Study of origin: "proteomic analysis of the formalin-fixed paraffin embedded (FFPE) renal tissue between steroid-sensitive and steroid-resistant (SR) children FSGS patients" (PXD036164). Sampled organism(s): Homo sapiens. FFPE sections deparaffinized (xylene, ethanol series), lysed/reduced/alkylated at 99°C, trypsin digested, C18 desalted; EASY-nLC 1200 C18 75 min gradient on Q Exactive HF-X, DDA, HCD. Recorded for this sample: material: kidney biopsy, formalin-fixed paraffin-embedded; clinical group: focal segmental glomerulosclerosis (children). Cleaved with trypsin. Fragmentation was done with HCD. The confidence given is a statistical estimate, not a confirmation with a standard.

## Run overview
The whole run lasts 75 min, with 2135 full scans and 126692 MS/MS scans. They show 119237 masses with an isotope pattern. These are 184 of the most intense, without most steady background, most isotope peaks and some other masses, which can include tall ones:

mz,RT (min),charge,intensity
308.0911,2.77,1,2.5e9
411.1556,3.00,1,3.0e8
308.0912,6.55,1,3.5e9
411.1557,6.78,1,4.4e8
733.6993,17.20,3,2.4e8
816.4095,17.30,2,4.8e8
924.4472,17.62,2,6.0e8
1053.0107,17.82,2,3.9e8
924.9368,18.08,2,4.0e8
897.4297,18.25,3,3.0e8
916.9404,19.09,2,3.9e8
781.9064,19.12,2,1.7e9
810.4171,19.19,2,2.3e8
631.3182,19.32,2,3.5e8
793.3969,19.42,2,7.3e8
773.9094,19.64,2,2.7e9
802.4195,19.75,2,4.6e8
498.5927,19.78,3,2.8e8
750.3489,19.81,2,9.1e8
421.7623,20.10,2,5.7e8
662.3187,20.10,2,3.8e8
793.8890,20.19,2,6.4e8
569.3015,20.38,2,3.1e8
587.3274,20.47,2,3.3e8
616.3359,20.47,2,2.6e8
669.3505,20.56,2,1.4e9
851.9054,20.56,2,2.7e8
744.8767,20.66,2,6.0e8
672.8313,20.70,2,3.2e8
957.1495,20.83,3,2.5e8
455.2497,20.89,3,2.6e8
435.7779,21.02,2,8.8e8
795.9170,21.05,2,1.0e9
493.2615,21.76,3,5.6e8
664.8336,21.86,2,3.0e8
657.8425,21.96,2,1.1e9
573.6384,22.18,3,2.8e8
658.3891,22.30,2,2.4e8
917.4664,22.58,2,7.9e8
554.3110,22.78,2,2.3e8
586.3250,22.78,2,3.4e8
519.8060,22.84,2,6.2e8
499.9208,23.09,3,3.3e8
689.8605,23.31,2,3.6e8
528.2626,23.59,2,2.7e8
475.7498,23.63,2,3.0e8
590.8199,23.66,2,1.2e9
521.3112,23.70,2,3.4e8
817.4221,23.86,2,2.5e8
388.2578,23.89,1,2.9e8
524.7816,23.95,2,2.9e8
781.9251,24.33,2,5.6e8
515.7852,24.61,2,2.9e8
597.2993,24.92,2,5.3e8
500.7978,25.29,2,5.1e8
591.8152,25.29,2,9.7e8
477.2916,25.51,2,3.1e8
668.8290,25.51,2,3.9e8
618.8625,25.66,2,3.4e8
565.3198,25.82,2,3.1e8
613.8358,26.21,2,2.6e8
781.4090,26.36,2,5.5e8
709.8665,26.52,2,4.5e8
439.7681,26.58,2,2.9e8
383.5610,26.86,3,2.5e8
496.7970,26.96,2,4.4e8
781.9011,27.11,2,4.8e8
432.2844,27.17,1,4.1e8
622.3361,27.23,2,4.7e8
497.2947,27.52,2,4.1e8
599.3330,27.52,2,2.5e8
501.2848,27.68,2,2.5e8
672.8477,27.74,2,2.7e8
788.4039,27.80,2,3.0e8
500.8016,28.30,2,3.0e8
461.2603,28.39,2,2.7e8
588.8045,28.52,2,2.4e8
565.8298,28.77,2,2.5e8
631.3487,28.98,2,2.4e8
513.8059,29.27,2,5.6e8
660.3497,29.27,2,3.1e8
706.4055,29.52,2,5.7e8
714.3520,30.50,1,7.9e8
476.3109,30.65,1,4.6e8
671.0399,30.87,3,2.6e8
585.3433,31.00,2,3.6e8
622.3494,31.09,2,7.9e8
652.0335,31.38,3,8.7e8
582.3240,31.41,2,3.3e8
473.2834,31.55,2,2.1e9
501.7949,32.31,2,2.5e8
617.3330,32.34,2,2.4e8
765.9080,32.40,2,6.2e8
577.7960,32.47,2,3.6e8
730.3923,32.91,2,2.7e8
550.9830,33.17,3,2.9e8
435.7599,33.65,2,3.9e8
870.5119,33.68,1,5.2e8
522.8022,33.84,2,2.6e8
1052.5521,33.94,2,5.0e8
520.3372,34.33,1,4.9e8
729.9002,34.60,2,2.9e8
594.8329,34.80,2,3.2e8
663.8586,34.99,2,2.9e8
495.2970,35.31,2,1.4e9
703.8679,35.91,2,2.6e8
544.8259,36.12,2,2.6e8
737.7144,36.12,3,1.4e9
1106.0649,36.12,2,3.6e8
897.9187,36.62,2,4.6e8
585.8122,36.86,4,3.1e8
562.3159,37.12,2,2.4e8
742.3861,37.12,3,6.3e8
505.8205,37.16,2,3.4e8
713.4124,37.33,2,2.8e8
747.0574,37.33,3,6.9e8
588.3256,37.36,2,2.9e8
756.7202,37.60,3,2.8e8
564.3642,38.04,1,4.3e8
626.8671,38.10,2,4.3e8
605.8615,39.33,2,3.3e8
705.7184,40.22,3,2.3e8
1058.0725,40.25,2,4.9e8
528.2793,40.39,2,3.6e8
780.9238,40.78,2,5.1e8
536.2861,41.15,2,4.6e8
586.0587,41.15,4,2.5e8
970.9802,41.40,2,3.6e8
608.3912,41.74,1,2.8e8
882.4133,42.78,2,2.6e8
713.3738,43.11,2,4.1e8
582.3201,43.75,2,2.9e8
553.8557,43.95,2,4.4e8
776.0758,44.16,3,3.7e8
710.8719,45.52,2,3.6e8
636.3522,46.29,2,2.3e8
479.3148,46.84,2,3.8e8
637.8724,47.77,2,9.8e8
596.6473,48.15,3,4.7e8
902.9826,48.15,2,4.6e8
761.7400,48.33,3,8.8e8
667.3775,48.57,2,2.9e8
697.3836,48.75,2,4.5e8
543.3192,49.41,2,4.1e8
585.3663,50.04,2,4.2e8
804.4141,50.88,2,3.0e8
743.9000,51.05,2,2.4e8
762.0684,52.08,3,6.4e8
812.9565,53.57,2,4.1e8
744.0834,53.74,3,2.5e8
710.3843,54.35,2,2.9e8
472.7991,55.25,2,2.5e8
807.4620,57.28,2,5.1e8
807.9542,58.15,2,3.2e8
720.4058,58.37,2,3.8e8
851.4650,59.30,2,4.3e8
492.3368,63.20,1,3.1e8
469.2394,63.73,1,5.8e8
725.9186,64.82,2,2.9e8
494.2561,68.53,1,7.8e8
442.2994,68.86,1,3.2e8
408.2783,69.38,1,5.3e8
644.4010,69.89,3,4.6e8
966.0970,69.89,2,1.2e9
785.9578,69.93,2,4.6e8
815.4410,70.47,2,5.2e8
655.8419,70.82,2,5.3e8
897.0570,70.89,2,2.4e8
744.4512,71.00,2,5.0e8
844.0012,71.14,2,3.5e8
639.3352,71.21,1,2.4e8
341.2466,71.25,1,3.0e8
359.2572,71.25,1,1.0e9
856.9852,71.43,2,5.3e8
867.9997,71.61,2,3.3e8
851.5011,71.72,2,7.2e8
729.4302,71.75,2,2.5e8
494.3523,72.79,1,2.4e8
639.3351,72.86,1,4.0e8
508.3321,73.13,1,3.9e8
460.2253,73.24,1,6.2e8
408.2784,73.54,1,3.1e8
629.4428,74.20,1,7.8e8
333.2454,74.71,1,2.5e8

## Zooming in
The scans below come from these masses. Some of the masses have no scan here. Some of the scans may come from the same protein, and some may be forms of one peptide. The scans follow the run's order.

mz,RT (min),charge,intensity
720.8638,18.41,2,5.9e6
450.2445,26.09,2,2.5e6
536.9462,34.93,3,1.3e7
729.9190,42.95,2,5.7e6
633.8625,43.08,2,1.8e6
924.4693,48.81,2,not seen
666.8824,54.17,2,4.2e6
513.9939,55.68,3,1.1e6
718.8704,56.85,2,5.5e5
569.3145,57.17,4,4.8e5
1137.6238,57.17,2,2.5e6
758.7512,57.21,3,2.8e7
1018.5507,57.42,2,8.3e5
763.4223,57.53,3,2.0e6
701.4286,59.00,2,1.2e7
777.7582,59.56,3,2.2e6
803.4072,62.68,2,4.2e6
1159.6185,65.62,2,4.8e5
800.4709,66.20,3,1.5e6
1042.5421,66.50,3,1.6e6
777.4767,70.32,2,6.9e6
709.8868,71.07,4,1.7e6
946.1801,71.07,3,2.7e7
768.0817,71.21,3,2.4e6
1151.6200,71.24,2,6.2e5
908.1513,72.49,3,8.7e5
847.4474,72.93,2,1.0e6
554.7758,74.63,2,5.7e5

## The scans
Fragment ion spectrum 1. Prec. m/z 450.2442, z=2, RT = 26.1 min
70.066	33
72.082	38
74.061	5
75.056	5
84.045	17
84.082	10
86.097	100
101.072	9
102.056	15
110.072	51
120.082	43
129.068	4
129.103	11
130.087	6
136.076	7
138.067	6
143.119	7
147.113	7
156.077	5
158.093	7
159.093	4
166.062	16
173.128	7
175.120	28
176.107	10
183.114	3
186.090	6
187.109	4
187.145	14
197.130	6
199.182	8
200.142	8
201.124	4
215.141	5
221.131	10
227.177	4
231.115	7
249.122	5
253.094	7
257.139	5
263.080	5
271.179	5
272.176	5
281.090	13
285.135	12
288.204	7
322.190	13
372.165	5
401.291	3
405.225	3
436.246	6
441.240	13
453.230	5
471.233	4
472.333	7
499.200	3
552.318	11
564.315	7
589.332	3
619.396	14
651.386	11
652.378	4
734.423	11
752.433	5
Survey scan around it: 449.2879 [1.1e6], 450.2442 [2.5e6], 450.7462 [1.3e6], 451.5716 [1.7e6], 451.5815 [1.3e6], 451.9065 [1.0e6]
First choice: [+27.9949]-HDFAIIR, 0.90
Source protein: 2-oxoadipate dehydrogenase complex component E1 (DHTKD1, Q96HY7)
Matched peaks:
86.097: Imm-L/I
110.072: Imm-H
120.082: Imm-F
175.120: y1
166.062: b1
619.396: y5
281.090: b2
441.240: precursor-H2O(2+)
734.423: y6
199.182: internal II-CO
158.093: y1-NH3
288.204: y2
253.094: a2
138.067: a1
263.080: b2-H2O
271.179: y2-NH3
227.177: internal II
401.291: y3
499.200: b4

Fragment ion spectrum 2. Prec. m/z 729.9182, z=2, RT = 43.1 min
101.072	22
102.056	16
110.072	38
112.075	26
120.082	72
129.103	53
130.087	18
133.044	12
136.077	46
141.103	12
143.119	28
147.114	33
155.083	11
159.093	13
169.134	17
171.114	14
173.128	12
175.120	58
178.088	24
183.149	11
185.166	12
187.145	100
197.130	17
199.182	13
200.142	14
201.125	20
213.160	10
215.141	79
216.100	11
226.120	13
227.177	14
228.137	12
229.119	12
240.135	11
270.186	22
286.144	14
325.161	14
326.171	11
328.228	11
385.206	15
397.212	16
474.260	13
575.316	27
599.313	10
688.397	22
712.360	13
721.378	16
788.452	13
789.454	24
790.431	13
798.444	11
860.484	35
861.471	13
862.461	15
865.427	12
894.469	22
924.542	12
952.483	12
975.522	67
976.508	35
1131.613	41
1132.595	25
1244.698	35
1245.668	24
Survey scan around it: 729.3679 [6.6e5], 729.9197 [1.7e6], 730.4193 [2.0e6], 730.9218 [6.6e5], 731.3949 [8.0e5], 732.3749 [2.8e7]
First choice: TILK[+27.9949]DATLTALDR, 0.90
Source protein: Trifunctional enzyme subunit alpha, mitochondrial (HADHA, P40939)
Matched peaks:
187.145: a2
215.141: b2
975.522: y9
175.120: y1
1131.613: y10
860.484: y8
1244.698: y11
575.316: y5
789.454: y7
688.397: y6
197.130: b2-H2O
474.260: y4
328.228: b3

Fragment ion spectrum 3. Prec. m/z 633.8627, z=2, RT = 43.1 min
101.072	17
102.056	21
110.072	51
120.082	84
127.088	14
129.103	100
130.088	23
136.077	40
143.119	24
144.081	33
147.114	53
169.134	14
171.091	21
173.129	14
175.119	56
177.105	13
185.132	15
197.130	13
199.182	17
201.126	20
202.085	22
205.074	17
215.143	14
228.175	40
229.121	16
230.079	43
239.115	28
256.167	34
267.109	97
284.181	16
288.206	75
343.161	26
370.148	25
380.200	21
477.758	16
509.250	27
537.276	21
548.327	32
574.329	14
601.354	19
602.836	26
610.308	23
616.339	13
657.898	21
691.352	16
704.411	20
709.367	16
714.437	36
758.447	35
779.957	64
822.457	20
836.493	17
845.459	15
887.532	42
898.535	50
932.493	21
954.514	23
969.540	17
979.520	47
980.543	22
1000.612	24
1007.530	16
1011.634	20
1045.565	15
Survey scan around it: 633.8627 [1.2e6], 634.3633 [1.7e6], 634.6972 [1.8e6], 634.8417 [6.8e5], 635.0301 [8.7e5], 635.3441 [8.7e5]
First choice: [+27.9949]-THIETVINALK, 0.25 or T[+27.9949]HIETVINALK, 0.05
Source protein: AP-2 complex subunit alpha-2 (AP2A2, O94973), if the peptide is right
Matched peaks (first sequence):
129.103: y1-H2O
267.109: b2
147.114: y1
110.072: Imm-H
887.532: y8
239.115: a2
509.250: b4
1000.612: y9
130.088: y1-NH3
380.200: b3
102.056: a1
822.457: b7
691.352: b6-H2O
1007.530: b9
709.367: b6

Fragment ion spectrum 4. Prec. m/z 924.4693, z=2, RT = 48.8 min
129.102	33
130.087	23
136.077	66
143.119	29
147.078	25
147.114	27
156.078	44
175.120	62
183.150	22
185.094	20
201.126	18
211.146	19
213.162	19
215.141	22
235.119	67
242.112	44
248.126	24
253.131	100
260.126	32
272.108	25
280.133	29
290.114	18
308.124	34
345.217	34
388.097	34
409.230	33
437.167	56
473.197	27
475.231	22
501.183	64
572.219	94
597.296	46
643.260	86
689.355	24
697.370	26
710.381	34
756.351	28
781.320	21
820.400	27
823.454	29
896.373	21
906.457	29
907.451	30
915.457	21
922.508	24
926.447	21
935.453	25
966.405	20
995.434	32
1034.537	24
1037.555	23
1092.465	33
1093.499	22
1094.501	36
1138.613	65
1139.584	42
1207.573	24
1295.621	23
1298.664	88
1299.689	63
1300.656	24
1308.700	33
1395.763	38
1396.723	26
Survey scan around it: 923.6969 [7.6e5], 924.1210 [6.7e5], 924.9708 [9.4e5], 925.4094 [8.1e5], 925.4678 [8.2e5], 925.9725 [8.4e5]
First choice: MSAYSGITDVIIGMPHR, 0.99
Source protein: 2-oxoadipate dehydrogenase complex component E1 (DHTKD1, Q96HY7)
Matched peaks:
136.077: Imm-Y
1138.613: y10
175.120: y1
597.296: y5
1395.763: y13
710.381: y6
308.124: internal YSG
1308.700: y12
409.230: y3
823.454: y7
272.108: b3-H2O
689.355: y13-H2O(2+)
1037.555: y9
915.457: precursor-H2O(2+)
290.114: b3

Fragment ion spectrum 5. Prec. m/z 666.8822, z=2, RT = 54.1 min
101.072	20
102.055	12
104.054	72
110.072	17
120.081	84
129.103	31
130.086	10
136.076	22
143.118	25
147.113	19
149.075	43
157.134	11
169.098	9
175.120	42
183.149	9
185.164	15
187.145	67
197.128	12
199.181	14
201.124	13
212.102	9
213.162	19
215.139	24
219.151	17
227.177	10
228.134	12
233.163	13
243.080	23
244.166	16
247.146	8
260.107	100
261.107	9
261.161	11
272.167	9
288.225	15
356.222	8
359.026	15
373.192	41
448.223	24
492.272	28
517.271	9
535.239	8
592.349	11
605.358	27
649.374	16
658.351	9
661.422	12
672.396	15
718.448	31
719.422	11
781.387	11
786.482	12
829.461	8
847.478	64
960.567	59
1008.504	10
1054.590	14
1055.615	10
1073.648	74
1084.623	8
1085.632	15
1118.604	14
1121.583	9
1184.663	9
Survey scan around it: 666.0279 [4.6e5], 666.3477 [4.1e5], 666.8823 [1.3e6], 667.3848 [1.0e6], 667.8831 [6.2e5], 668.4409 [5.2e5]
First choice: MQLLEIITTE[+14.0157]K, 0.90
Source protein: Trifunctional enzyme subunit alpha, mitochondrial (HADHA, P40939)
Matched peaks:
260.107: b2
1073.648: y9
104.054: Imm-M
187.145: internal IT-CO
847.478: y7
960.567: y8
373.192: b3
718.448: y6
129.103: y1-H2O
492.272: y4
605.358: y5
215.139: internal IT
243.080: b2-NH3
101.072: Imm-Q
147.113: y1
199.181: internal LL-CO
102.055: Imm-E
197.128: internal IT-H2O
592.349: y10-H2O(2+)
227.177: internal LL
130.086: y1-NH3
356.222: internal LLE
829.461: y7-H2O

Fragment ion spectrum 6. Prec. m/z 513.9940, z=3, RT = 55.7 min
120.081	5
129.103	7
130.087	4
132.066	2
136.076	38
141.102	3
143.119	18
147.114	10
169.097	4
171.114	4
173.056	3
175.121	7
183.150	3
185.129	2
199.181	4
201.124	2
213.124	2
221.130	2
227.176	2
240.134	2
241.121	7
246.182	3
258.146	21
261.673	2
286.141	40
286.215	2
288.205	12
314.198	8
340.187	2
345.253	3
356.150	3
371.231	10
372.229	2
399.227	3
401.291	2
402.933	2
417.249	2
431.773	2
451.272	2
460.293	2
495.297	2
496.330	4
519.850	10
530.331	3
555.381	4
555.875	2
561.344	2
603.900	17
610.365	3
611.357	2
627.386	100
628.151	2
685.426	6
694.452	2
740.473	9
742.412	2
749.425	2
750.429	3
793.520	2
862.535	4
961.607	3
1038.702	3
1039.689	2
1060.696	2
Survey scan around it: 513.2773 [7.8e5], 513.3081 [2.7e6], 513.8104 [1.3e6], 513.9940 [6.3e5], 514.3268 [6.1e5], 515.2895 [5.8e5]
First choice: GLYPAPLK[+14.0157]IIDVVK, 0.30 or GLYPAPLKIID[+14.0157]VVK, 0.10
Source protein: Trifunctional enzyme subunit alpha, mitochondrial (HADHA, P40939), if the peptide is right
Matched peaks (first sequence):
136.076: Imm-Y
143.119: a2
603.900: y11(2+)
147.114: y1
519.850: y9(2+)
129.103: y1-H2O
685.426: y12(2+)
171.114: b2
130.087: y1-NH3
555.381: y10(2+)
1038.702: y9
246.182: y2
345.253: y3
694.452: internal PLK[+14.0157]IID
402.933: y11(3+)

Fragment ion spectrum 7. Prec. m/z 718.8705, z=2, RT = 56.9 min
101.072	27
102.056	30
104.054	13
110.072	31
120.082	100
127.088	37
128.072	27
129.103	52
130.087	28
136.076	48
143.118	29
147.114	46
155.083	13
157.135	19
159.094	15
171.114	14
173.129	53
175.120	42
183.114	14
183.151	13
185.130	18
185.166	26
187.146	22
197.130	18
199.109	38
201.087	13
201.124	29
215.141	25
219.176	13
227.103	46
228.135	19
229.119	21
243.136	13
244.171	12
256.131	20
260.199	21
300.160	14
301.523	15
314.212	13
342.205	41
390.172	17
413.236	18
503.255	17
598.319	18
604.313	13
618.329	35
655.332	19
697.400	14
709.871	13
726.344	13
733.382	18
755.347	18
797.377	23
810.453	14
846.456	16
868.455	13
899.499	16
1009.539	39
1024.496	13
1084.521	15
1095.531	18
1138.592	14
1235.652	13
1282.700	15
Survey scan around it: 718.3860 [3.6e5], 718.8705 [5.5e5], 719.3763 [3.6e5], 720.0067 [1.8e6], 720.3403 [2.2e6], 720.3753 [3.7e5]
First choice: [+27.9949]-SLIANLAAANC[+57.0215]YK, 0.35
Source protein: Adenosine kinase (ADK, P55263), if the peptide is right
Matched peaks:
129.103: y1-H2O
136.076: Imm-Y
147.114: y1
342.205: b3
201.124: a2
130.087: y1-NH3
229.119: b2
1095.531: y10
1024.496: y9
314.212: a3
709.871: precursor-H2O(2+)

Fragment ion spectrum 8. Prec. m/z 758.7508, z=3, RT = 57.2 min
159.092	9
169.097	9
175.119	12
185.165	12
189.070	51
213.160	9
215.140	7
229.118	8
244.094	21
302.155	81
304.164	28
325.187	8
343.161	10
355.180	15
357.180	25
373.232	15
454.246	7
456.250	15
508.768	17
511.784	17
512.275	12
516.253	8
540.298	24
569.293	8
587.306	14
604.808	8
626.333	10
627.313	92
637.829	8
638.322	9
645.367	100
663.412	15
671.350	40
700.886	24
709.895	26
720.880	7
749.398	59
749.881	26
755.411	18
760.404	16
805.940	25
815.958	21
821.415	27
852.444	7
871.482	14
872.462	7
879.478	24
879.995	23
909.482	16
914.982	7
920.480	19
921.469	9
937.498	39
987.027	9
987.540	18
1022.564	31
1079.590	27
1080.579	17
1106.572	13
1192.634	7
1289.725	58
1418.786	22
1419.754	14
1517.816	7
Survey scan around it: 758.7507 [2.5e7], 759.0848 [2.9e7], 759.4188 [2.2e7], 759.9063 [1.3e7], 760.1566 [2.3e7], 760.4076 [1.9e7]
First choice: MGLVDQLVEPLGPGLKPPEER, 0.99
Source protein: Trifunctional enzyme subunit alpha, mitochondrial (HADHA, P40939)
Matched peaks:
645.367: y12(2+)
627.313: y5
302.155: b3
1289.725: y12
189.070: b2
937.498: y17(2+)
1022.564: y9
304.164: y2
1079.590: y10
709.895: y13(2+)
357.180: internal DQL
700.886: y13-H2O(2+)
540.298: y10(2+)
879.995: y16(2+)
1418.786: y13
815.958: y15(2+)
244.094: internal DQ
755.411: y6
511.784: y9(2+)
456.250: internal LVDQ
871.482: y16-NH3(2+)
175.119: y1
185.165: internal LV-CO
343.161: internal VDQ
987.027: y18(2+)
213.160: internal LV
325.187: internal LGPG
516.253: b5
229.118: internal VE
454.246: y8-H2O(2+)
1517.816: y14

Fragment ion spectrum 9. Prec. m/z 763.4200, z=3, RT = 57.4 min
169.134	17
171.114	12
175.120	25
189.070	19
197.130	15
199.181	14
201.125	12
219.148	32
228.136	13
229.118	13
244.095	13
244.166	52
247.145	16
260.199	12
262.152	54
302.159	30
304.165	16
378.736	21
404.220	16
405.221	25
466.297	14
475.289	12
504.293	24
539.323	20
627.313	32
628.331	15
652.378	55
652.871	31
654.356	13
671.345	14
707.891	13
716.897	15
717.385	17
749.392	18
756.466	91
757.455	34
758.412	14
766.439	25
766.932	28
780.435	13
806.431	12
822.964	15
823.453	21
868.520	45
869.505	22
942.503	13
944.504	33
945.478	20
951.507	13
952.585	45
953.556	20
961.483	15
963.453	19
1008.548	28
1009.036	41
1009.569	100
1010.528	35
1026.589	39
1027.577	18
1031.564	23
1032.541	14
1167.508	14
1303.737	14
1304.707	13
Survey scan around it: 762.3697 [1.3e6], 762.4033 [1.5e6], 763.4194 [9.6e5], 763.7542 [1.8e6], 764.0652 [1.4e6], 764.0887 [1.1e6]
Against scan 8, the neutral mass is about 14.01 Da heavier. The peaks in common include scan 8's b2, b3, y1, y2 and y5. Shifted by that mass, divided by the ion's charge: scan 8's y12 to 1303.737, y12(2+) to 652.378, y13(2+) to 716.897, y15(2+) to 822.964, y17(2+) to 944.504.
First choice: MGLVDQLVEPLGPGLK[+14.0157]PPEER, 0.80
Source protein: Trifunctional enzyme subunit alpha, mitochondrial (HADHA, P40939), if the peptide is right
Matched peaks:
652.378: y12(2+)
944.504: y17(2+)
627.313: y5
302.159: b3
766.439: y14(2+)
175.120: y1
189.070: b2
304.165: y2
822.964: y15(2+)
716.897: y13(2+)
1303.737: y12
707.891: y13-H2O(2+)

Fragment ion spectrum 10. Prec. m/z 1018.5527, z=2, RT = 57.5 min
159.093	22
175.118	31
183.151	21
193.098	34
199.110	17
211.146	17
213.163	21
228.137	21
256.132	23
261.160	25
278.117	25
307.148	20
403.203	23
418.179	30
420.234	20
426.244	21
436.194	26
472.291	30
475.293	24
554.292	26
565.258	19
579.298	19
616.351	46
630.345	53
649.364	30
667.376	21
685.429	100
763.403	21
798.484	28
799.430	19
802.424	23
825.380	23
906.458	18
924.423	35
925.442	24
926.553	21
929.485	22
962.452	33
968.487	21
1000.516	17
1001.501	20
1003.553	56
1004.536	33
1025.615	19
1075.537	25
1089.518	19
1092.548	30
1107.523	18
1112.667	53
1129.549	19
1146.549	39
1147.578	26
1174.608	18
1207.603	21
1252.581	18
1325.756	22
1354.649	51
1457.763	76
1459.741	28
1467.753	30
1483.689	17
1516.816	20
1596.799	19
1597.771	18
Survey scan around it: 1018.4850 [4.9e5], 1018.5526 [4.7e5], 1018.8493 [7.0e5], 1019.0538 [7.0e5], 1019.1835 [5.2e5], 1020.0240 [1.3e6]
First choice: [+57.0215]-YGGTFQNVSVQLPITLNK, 0.35
Source protein: AP-2 complex subunit alpha-2 (AP2A2, O94973), if the peptide is right
Matched peaks:
685.429: y6
1112.667: y10
924.423: b8
193.098: a1
418.179: b4-H2O
261.160: y2
278.117: b2
475.293: y4
1325.756: y12
926.553: y8
1025.615: y9

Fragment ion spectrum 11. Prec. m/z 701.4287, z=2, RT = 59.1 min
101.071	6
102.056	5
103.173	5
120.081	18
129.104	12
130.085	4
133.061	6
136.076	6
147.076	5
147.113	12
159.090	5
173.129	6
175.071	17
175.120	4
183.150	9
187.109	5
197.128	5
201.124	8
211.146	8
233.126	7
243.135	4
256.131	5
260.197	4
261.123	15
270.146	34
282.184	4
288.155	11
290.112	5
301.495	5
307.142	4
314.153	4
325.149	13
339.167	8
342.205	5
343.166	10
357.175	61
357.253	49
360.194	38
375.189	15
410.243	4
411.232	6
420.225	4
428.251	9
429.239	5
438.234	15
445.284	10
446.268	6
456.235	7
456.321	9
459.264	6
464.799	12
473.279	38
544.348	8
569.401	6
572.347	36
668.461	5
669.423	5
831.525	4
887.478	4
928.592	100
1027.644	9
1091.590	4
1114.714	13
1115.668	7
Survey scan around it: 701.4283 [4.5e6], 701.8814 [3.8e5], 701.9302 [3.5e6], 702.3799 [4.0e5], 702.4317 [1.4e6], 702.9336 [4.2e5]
First choice: SSLSVPYVIVPLK, 0.99
Source protein: Complement C3 (C3, P01024)
Matched peaks:
928.592: y8
357.175: b4-H2O
357.253: y3
473.279: internal PYVI
360.194: internal VPY
572.347: internal PYVIV
270.146: b3-H2O
175.071: b2
375.189: b4
261.123: internal PY
147.113: y1
464.799: y8(2+)
129.104: y1-H2O
288.155: b3
456.321: y4
183.150: internal PL-CO
1027.644: y9
211.146: internal PL
201.124: internal SL
233.126: internal PY-CO
569.401: y5
136.076: Imm-Y
459.264: internal VPYV
173.129: internal SL-CO
187.109: internal SV
197.128: internal VP
147.076: a2
668.461: y6
831.525: y7
130.085: y1-NH3
260.197: y2

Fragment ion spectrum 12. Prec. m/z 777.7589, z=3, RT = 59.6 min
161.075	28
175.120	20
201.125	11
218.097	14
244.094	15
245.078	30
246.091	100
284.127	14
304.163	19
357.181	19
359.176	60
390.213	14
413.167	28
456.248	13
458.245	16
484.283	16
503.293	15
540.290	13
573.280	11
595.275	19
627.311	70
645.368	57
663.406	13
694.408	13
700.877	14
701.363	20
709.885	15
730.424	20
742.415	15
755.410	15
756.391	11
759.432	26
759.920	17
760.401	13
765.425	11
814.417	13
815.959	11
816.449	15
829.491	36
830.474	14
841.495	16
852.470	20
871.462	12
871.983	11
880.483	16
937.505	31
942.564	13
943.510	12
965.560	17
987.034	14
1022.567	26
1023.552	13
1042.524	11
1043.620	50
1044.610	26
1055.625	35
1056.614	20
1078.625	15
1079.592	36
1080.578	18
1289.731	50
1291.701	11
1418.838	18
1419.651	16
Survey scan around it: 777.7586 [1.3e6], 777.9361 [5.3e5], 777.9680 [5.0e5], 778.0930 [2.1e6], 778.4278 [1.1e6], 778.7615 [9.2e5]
Relative to scan 8, this peptide measures about 57.02 Da heavier. Shared peaks include that scan's y10, y10(2+), y12, y12(2+), y13(2+), y15(2+), y17(2+) and y18(2+). Shifted by that mass: that scan's b2 to 246.091, b3 to 359.176, b5 to 573.280.
First choice: [+57.0215]-MGLVDQLVEPLGPGLKPPEER, 0.70
Source protein: Trifunctional enzyme subunit alpha, mitochondrial (HADHA, P40939), if the peptide is right
Matched peaks:
246.091: b2
627.311: y5
359.176: b3
645.368: y12(2+)
1289.731: y12
1079.592: y10
937.505: y17(2+)
161.075: a1
1022.567: y9
759.432: y14(2+)
175.120: y1
701.363: y13-NH3(2+)
304.163: y2
458.245: b4
755.410: y6
709.885: y13(2+)
244.094: internal DQ
218.097: a2
987.034: y18(2+)
700.877: y13-H2O(2+)
456.248: internal LVDQ
814.417: b7
540.290: y10(2+)
1042.524: b9
815.959: y15(2+)
573.280: b5

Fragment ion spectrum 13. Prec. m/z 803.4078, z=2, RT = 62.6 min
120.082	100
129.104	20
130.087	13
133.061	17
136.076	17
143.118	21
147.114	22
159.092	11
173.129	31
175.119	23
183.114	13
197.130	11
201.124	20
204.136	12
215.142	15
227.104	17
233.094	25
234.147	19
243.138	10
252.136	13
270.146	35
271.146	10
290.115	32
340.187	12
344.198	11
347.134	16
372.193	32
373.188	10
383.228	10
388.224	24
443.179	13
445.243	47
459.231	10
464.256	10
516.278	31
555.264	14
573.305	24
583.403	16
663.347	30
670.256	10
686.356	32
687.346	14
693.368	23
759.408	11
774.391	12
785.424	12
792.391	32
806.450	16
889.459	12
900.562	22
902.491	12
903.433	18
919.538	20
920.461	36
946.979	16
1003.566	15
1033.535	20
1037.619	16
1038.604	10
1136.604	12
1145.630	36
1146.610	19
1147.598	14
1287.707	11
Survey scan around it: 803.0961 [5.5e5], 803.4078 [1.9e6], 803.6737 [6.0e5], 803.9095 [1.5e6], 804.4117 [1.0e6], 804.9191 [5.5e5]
First choice: [+27.9949]-FGGGNPELLTQMVSK, 0.85
Source protein: Trifunctional enzyme subunit alpha, mitochondrial (HADHA, P40939)
Matched peaks:
120.082: Imm-F
1145.630: y10
290.115: b3
516.278: y9-NH3(2+)
233.094: b2
693.368: y6
147.114: y1
919.538: y8
129.104: y1-H2O
234.147: y2
806.450: y7
347.134: b4
130.087: y1-NH3
340.187: internal PEL
670.256: b7-NH3
464.256: y4

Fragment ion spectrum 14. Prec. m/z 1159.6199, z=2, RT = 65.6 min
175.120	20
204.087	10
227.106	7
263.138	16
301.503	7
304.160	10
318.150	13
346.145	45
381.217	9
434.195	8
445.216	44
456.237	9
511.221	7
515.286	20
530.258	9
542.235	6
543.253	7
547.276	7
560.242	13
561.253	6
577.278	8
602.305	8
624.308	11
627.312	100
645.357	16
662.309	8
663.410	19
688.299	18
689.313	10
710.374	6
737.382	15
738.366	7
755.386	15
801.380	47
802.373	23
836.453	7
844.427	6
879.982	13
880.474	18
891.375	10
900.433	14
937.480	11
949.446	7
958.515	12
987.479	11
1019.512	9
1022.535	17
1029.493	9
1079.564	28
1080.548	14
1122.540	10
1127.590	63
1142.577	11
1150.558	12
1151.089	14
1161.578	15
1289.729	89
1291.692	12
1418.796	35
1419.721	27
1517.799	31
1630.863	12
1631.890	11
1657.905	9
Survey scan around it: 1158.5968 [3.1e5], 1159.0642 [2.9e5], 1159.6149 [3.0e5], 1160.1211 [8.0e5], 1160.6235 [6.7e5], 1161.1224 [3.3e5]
Compared with scan 8, the neutral mass is about 43.99 Da heavier. The peaks in common include that scan's y1, y2, y5, y12, y12(2+) and y16(2+). Moved by the same mass: that scan's b3 to 346.145, b5 to 560.242.
First choice: [+27.9949]-M[+15.9949]GLVDQLVEPLGPGLKPPEER, 0.90
Source protein: Trifunctional enzyme subunit alpha, mitochondrial (HADHA, P40939)
Matched peaks:
627.312: y5
1289.729: y12
801.380: b7
346.145: b3
445.216: b4
1079.564: y10
175.120: y1
688.299: b6
645.357: y12(2+)
737.382: y6-H2O
1151.089: precursor-NH3(2+)
900.433: b8
318.150: a3
879.982: y16(2+)
560.242: b5
304.160: y2
530.258: y4
1029.493: b9
381.217: b4-CH4SO
836.453: b8-CH4SO
738.366: y6-NH3
542.235: b5-H2O

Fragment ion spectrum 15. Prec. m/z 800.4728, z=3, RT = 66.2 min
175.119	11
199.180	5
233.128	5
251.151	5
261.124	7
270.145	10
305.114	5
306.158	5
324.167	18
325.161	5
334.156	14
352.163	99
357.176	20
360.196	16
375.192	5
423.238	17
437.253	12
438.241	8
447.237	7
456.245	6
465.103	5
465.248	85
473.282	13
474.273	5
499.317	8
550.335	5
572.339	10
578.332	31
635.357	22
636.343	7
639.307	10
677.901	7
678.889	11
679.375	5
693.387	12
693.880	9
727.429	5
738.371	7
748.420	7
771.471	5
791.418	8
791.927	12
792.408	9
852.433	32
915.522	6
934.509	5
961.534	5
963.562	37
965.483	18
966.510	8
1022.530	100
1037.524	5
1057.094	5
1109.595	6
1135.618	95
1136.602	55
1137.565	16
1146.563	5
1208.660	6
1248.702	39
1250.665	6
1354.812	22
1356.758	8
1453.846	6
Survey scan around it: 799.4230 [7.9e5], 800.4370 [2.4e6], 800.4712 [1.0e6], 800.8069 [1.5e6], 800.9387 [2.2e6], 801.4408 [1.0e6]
First choice: SSLSVPYVIVPLKTGLQE[+14.0157]VEVK, 0.15 or SSLSVPYVIVPLKTGLQEVE[+14.0157]VK, 0.15
Source protein: Complement C3 (C3, P01024), if the peptide is right
Matched peaks (first sequence):
963.562: b18(2+)
1354.812: y12
357.176: b4-H2O
270.145: b3-H2O
677.901: y12(2+)
915.522: y8
456.245: b5-H2O
1453.846: y13
727.429: y13(2+)
375.192: b4
771.471: b15(2+)

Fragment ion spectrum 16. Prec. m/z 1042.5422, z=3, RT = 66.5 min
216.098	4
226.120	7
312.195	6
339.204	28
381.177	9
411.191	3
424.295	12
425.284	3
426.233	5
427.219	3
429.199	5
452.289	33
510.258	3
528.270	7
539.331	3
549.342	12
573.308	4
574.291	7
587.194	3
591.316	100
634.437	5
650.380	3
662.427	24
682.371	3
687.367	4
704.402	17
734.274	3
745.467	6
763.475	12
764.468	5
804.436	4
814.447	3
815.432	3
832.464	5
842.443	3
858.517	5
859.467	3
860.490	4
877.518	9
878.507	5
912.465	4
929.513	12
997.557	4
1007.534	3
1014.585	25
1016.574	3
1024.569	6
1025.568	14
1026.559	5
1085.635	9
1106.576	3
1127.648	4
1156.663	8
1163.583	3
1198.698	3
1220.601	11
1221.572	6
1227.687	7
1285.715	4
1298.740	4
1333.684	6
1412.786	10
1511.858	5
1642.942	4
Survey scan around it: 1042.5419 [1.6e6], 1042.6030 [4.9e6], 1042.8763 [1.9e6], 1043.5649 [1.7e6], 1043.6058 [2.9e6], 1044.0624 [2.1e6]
First choice: EVEAVIPDH[+57.0215]C[+57.0215]IFASNTSALPISEIAAVSK, 0.30
Source protein: Trifunctional enzyme subunit alpha, mitochondrial (HADHA, P40939), if the peptide is right
Matched peaks:
1014.585: y10
528.270: b5
429.199: b4
1127.648: y11
997.557: y10-NH3
1285.715: y13
804.436: y8
411.191: b4-H2O
510.258: b5-H2O
1198.698: y12

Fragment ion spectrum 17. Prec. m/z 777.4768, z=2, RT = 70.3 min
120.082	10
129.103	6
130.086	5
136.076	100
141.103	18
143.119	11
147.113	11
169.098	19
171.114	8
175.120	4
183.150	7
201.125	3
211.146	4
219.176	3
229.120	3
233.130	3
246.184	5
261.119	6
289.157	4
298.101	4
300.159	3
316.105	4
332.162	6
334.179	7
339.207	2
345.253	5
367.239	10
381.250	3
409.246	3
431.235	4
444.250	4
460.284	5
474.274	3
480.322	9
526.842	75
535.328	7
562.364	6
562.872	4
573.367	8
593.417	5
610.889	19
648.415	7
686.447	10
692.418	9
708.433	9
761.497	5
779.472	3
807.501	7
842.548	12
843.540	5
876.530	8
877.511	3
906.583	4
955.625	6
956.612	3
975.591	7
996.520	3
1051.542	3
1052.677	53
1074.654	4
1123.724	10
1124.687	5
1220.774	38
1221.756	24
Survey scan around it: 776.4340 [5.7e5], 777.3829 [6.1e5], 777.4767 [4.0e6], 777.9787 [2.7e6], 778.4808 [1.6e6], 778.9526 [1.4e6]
First choice: GLYPAPLK[+27.9949]IIDVVK, 0.90
Source protein: Trifunctional enzyme subunit alpha, mitochondrial (HADHA, P40939)
Matched peaks:
136.076: Imm-Y
526.842: y9(2+)
1052.677: y9
1220.774: y11
169.098: internal PA
610.889: y11(2+)
141.103: internal PA-CO
842.548: y7
147.113: y1
143.119: a2
1123.724: y10
367.239: internal PLK[+27.9949]
686.447: y6
708.433: internal PLK[+27.9949]IID
692.418: y12(2+)
480.322: internal PLK[+27.9949]I
171.114: b2
573.367: y5
334.179: b3
535.328: internal PAPLK[+27.9949]
648.415: internal PAPLK[+27.9949]I
183.150: internal PL-CO
562.364: y10(2+)
332.162: internal YPA
129.103: y1-H2O
955.625: y8
130.086: y1-NH3
460.284: y4
345.253: y3
246.184: y2
431.235: b4
211.146: internal PL
201.125: internal ID-CO
229.120: internal ID

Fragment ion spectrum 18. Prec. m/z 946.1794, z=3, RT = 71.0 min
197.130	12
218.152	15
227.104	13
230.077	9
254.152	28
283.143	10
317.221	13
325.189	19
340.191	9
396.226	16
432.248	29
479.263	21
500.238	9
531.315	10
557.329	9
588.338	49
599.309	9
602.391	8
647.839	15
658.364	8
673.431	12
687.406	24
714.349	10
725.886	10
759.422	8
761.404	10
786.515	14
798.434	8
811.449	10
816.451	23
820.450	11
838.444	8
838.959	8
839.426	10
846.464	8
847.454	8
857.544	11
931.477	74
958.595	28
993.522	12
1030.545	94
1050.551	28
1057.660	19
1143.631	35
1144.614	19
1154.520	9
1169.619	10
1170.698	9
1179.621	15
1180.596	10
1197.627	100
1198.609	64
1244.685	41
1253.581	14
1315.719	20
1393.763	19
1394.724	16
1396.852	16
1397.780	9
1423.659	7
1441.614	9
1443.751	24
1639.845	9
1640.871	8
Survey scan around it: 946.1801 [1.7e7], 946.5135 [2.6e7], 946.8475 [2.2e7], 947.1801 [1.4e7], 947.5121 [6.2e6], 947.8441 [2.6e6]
First choice: KLDSLTTSFGFPVGAATLVDEVGVDVAK, 0.99
Source protein: Trifunctional enzyme subunit alpha, mitochondrial (HADHA, P40939)
Matched peaks:
1197.627: b11
1030.545: y10
931.477: y9
588.338: y6
1244.685: y12
1143.631: y11
432.248: y4
1050.551: b10
254.152: internal PVG
1443.751: y15
687.406: y7
816.451: y8
1315.719: y13
1144.614: b23-H2O(2+)
1393.763: b13
325.189: internal PVGA
396.226: internal PVGAA
218.152: y2
647.839: b12(2+)
1179.621: b11-H2O
317.221: y3
197.130: internal PV
993.522: b9
820.450: y17(2+)
1180.596: b11-NH3
811.449: y17-H2O(2+)
1169.619: a11
531.315: y5
761.404: b15(2+)
725.886: b14(2+)
340.191: b3-NH3
599.309: b11(2+)
557.329: b5
658.364: y13(2+)
846.464: b8
759.422: b7
838.444: b17-H2O(2+)
847.454: b17(2+)
798.434: y8-H2O

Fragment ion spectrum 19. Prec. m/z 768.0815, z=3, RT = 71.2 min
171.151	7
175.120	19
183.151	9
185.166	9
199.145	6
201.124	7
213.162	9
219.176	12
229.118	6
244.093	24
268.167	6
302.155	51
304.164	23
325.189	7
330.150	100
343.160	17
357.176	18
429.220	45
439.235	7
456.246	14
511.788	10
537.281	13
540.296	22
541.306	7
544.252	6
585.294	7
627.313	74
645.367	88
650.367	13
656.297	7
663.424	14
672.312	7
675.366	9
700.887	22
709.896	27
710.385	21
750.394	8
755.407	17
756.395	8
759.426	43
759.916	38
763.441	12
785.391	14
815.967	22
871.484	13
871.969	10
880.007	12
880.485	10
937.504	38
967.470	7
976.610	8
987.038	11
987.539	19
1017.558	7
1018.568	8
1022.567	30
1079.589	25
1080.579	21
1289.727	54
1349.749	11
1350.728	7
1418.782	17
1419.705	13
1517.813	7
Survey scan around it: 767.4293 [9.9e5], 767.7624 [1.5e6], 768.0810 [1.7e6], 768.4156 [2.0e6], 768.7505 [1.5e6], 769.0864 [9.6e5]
Against scan 14, the neutral mass is about 16.00 Da lighter. Shared peaks include scan 14's y1, y2, y5, y12 and y12(2+). Moved by the same mass: scan 14's b3 to 330.150, b4 to 429.220, b5 to 544.252, b6 to 672.312, b7 to 785.391.
First choice: [+27.9949]-MGLVDQLVEPLGPGLKPPEER, 0.80
Source protein: Trifunctional enzyme subunit alpha, mitochondrial (HADHA, P40939), if the peptide is right
Matched peaks:
330.150: b3
645.367: y12(2+)
627.313: y5
1289.727: y12
302.155: a3
429.220: b4
759.426: y14(2+)
937.504: y17(2+)
1022.567: y9
709.896: y13(2+)
1079.589: y10
244.093: internal DQ
304.164: y2
700.887: y13-H2O(2+)
815.967: y15(2+)
540.296: y10(2+)
987.539: y18(2+) iso1
175.120: y1
357.176: internal DQL
755.407: y6
1418.782: y13
456.246: internal LVDQ
785.391: b7
871.484: y16-NH3(2+)
880.007: y16(2+)
987.038: y18(2+)
511.788: y9(2+)
213.162: internal LV
185.166: internal LV-CO
201.124: internal VE-CO
325.189: internal LGPG
672.312: b6
1517.813: y14
229.118: internal VE
544.252: b5
268.167: internal PLG

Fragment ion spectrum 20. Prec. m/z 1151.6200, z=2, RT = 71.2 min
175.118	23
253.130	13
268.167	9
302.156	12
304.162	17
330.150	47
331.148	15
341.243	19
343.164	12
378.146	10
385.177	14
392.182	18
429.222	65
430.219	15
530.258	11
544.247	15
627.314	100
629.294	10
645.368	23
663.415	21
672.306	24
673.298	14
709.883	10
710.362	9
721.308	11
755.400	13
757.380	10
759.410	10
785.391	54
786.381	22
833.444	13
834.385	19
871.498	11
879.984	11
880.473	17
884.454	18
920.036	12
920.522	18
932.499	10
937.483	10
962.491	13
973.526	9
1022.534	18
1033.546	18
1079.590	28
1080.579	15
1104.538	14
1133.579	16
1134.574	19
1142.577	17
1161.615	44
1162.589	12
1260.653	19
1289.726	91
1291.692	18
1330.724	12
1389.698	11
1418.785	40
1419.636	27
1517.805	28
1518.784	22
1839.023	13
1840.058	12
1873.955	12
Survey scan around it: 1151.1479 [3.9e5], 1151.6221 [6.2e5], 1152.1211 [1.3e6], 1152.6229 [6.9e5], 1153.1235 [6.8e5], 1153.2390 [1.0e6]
Compared with scan 14, this peptide measures about 16.00 Da lighter. Shared peaks include scan 14's y1, y2, y4, y5, y12, y12(2+) and y16(2+). Shifted by that mass: that scan's b3 to 330.150, b4 to 429.222, b5 to 544.247, b6 to 672.306, b7 to 785.391.
First choice: [+27.9949]-MGLVDQLVEPLGPGLKPPEER, 0.90
Source protein: Trifunctional enzyme subunit alpha, mitochondrial (HADHA, P40939)
Matched peaks:
627.314: y5
1289.726: y12
429.222: b4
785.391: b7
330.150: b3
1418.785: y13
1517.805: y14
1079.590: y10
672.306: b6
645.368: y12(2+)
175.118: y1
884.454: b8
304.162: y2
544.247: b5
755.400: y6
343.164: internal VDQ
302.156: a3
879.984: y16(2+)
530.258: y4
709.883: y13(2+)
759.410: y14(2+)
268.167: internal PLG

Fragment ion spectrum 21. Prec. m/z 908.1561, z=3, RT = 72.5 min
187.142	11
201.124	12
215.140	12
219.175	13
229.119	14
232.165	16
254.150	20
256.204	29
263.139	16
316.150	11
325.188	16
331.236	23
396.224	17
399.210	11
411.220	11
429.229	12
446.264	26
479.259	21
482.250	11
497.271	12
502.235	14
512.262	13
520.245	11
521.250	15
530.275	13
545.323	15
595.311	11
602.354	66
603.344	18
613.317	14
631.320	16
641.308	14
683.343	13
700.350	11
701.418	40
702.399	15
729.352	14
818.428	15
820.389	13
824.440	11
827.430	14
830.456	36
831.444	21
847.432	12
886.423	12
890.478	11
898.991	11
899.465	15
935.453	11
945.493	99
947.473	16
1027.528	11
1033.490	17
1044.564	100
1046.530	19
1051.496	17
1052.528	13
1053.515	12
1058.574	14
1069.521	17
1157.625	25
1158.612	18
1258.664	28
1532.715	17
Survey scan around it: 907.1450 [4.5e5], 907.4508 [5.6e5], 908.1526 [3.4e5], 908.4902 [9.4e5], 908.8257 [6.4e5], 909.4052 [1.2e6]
First choice: no confident match

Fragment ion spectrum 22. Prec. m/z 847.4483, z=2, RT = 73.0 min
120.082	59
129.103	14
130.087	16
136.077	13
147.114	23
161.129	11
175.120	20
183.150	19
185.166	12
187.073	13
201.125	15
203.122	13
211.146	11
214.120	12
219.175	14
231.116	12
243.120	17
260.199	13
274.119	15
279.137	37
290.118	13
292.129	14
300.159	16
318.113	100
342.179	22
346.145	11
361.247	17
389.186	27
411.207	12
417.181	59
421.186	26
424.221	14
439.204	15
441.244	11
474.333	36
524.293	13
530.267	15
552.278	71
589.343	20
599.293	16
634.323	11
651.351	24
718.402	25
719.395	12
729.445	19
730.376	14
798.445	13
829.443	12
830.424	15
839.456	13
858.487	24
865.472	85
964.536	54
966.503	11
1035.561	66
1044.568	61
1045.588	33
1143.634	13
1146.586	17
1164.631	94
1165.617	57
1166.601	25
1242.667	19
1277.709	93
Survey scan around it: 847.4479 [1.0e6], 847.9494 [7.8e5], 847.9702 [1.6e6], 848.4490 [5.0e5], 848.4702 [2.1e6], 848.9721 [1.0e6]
First choice: none found

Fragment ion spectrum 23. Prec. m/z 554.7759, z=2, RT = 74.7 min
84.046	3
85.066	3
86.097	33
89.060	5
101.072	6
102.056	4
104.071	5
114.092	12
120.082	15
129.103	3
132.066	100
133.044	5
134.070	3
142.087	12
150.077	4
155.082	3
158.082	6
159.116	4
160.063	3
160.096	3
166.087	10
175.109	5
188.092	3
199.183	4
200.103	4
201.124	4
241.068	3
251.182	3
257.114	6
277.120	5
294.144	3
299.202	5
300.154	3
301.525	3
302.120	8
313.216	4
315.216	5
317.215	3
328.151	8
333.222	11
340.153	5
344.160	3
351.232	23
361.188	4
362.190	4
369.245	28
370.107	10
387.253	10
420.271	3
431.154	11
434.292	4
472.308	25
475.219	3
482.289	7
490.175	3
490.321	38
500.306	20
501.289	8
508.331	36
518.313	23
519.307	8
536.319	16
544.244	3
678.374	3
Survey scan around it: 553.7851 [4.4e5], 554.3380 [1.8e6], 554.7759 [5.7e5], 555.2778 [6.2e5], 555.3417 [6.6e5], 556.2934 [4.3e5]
First choice: [+27.9949]-LC[+57.0215]ELLSAQF, 0.60
Source protein: AP-2 complex subunit alpha-2 (AP2A2, O94973), if the peptide is right
Matched peaks:
86.097: Imm-L/I
120.082: Imm-F
142.087: b1
114.092: a1
431.154: b3
166.087: y1
302.120: b2
101.072: Imm-Q
133.044: Imm-C(cam)
277.120: y2-NH3
102.056: Imm-E
294.144: y2
84.046: Imm-E-H2O
678.374: y6
544.244: b4

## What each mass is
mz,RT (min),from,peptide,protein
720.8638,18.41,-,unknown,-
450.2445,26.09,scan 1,[+27.9949]-HDFAIIR,DHTKD1
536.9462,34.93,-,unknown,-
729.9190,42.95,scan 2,TILK[+27.9949]DATLTALDR,HADHA
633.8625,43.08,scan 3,[+27.9949]-THIETVINALK (only a guess),"AP2A2, if the peptide is right"
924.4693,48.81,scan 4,MSAYSGITDVIIGMPHR,DHTKD1
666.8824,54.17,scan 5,MQLLEIITTE[+14.0157]K,HADHA
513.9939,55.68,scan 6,GLYPAPLK[+14.0157]IIDVVK (only a guess),"HADHA, if the peptide is right"
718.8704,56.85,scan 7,[+27.9949]-SLIANLAAANC[+57.0215]YK (only a guess),"ADK, if the peptide is right"
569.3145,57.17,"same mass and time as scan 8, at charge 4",MGLVDQLVEPLGPGLKPPEER,HADHA
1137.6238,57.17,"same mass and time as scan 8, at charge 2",MGLVDQLVEPLGPGLKPPEER,HADHA
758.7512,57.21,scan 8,MGLVDQLVEPLGPGLKPPEER,HADHA
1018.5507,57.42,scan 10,[+57.0215]-YGGTFQNVSVQLPITLNK (only a guess),"AP2A2, if the peptide is right"
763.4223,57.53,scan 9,MGLVDQLVEPLGPGLK[+14.0157]PPEER (uncertain),"HADHA, if the peptide is right"
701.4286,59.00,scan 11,SSLSVPYVIVPLK,C3
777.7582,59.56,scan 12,[+57.0215]-MGLVDQLVEPLGPGLKPPEER (uncertain),"HADHA, if the peptide is right"
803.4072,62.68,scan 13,[+27.9949]-FGGGNPELLTQMVSK,HADHA
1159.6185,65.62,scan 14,[+27.9949]-M[+15.9949]GLVDQLVEPLGPGLKPPEER,HADHA
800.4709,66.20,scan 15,SSLSVPYVIVPLKTGLQE[+14.0157]VEVK (only a guess),"C3, if the peptide is right"
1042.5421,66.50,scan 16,EVEAVIPDH[+57.0215]C[+57.0215]IFASNTSALPISEIAAVSK (only a guess),"HADHA, if the peptide is right"
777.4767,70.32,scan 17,GLYPAPLK[+27.9949]IIDVVK,HADHA
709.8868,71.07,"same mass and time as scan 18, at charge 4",KLDSLTTSFGFPVGAATLVDEVGVDVAK,HADHA
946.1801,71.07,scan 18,KLDSLTTSFGFPVGAATLVDEVGVDVAK,HADHA
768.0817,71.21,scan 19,[+27.9949]-MGLVDQLVEPLGPGLKPPEER (uncertain),"HADHA, if the peptide is right"
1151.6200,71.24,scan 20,[+27.9949]-MGLVDQLVEPLGPGLKPPEER,HADHA
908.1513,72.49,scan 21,unknown,-
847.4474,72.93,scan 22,unknown,-
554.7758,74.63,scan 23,[+27.9949]-LC[+57.0215]ELLSAQF (uncertain),"AP2A2, if the peptide is right"

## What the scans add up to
- Scans 1 and 4: 2 peptides of 2-oxoadipate dehydrogenase complex component E1 (DHTKD1, Q96HY7). These scans cover residues 208-224 and 828-834 of its 919 residues.
- Scans 2, 5, 8, 13, 14, 17, 18 and 20: 6 peptides of Trifunctional enzyme subunit alpha, mitochondrial (HADHA, P40939). These scans cover residues 215-235, 296-309, 387-399, 506-516, 570-597 and 611-625 of its 763 residues. Scans 6, 9, 12, 16 and 19 may belong here too.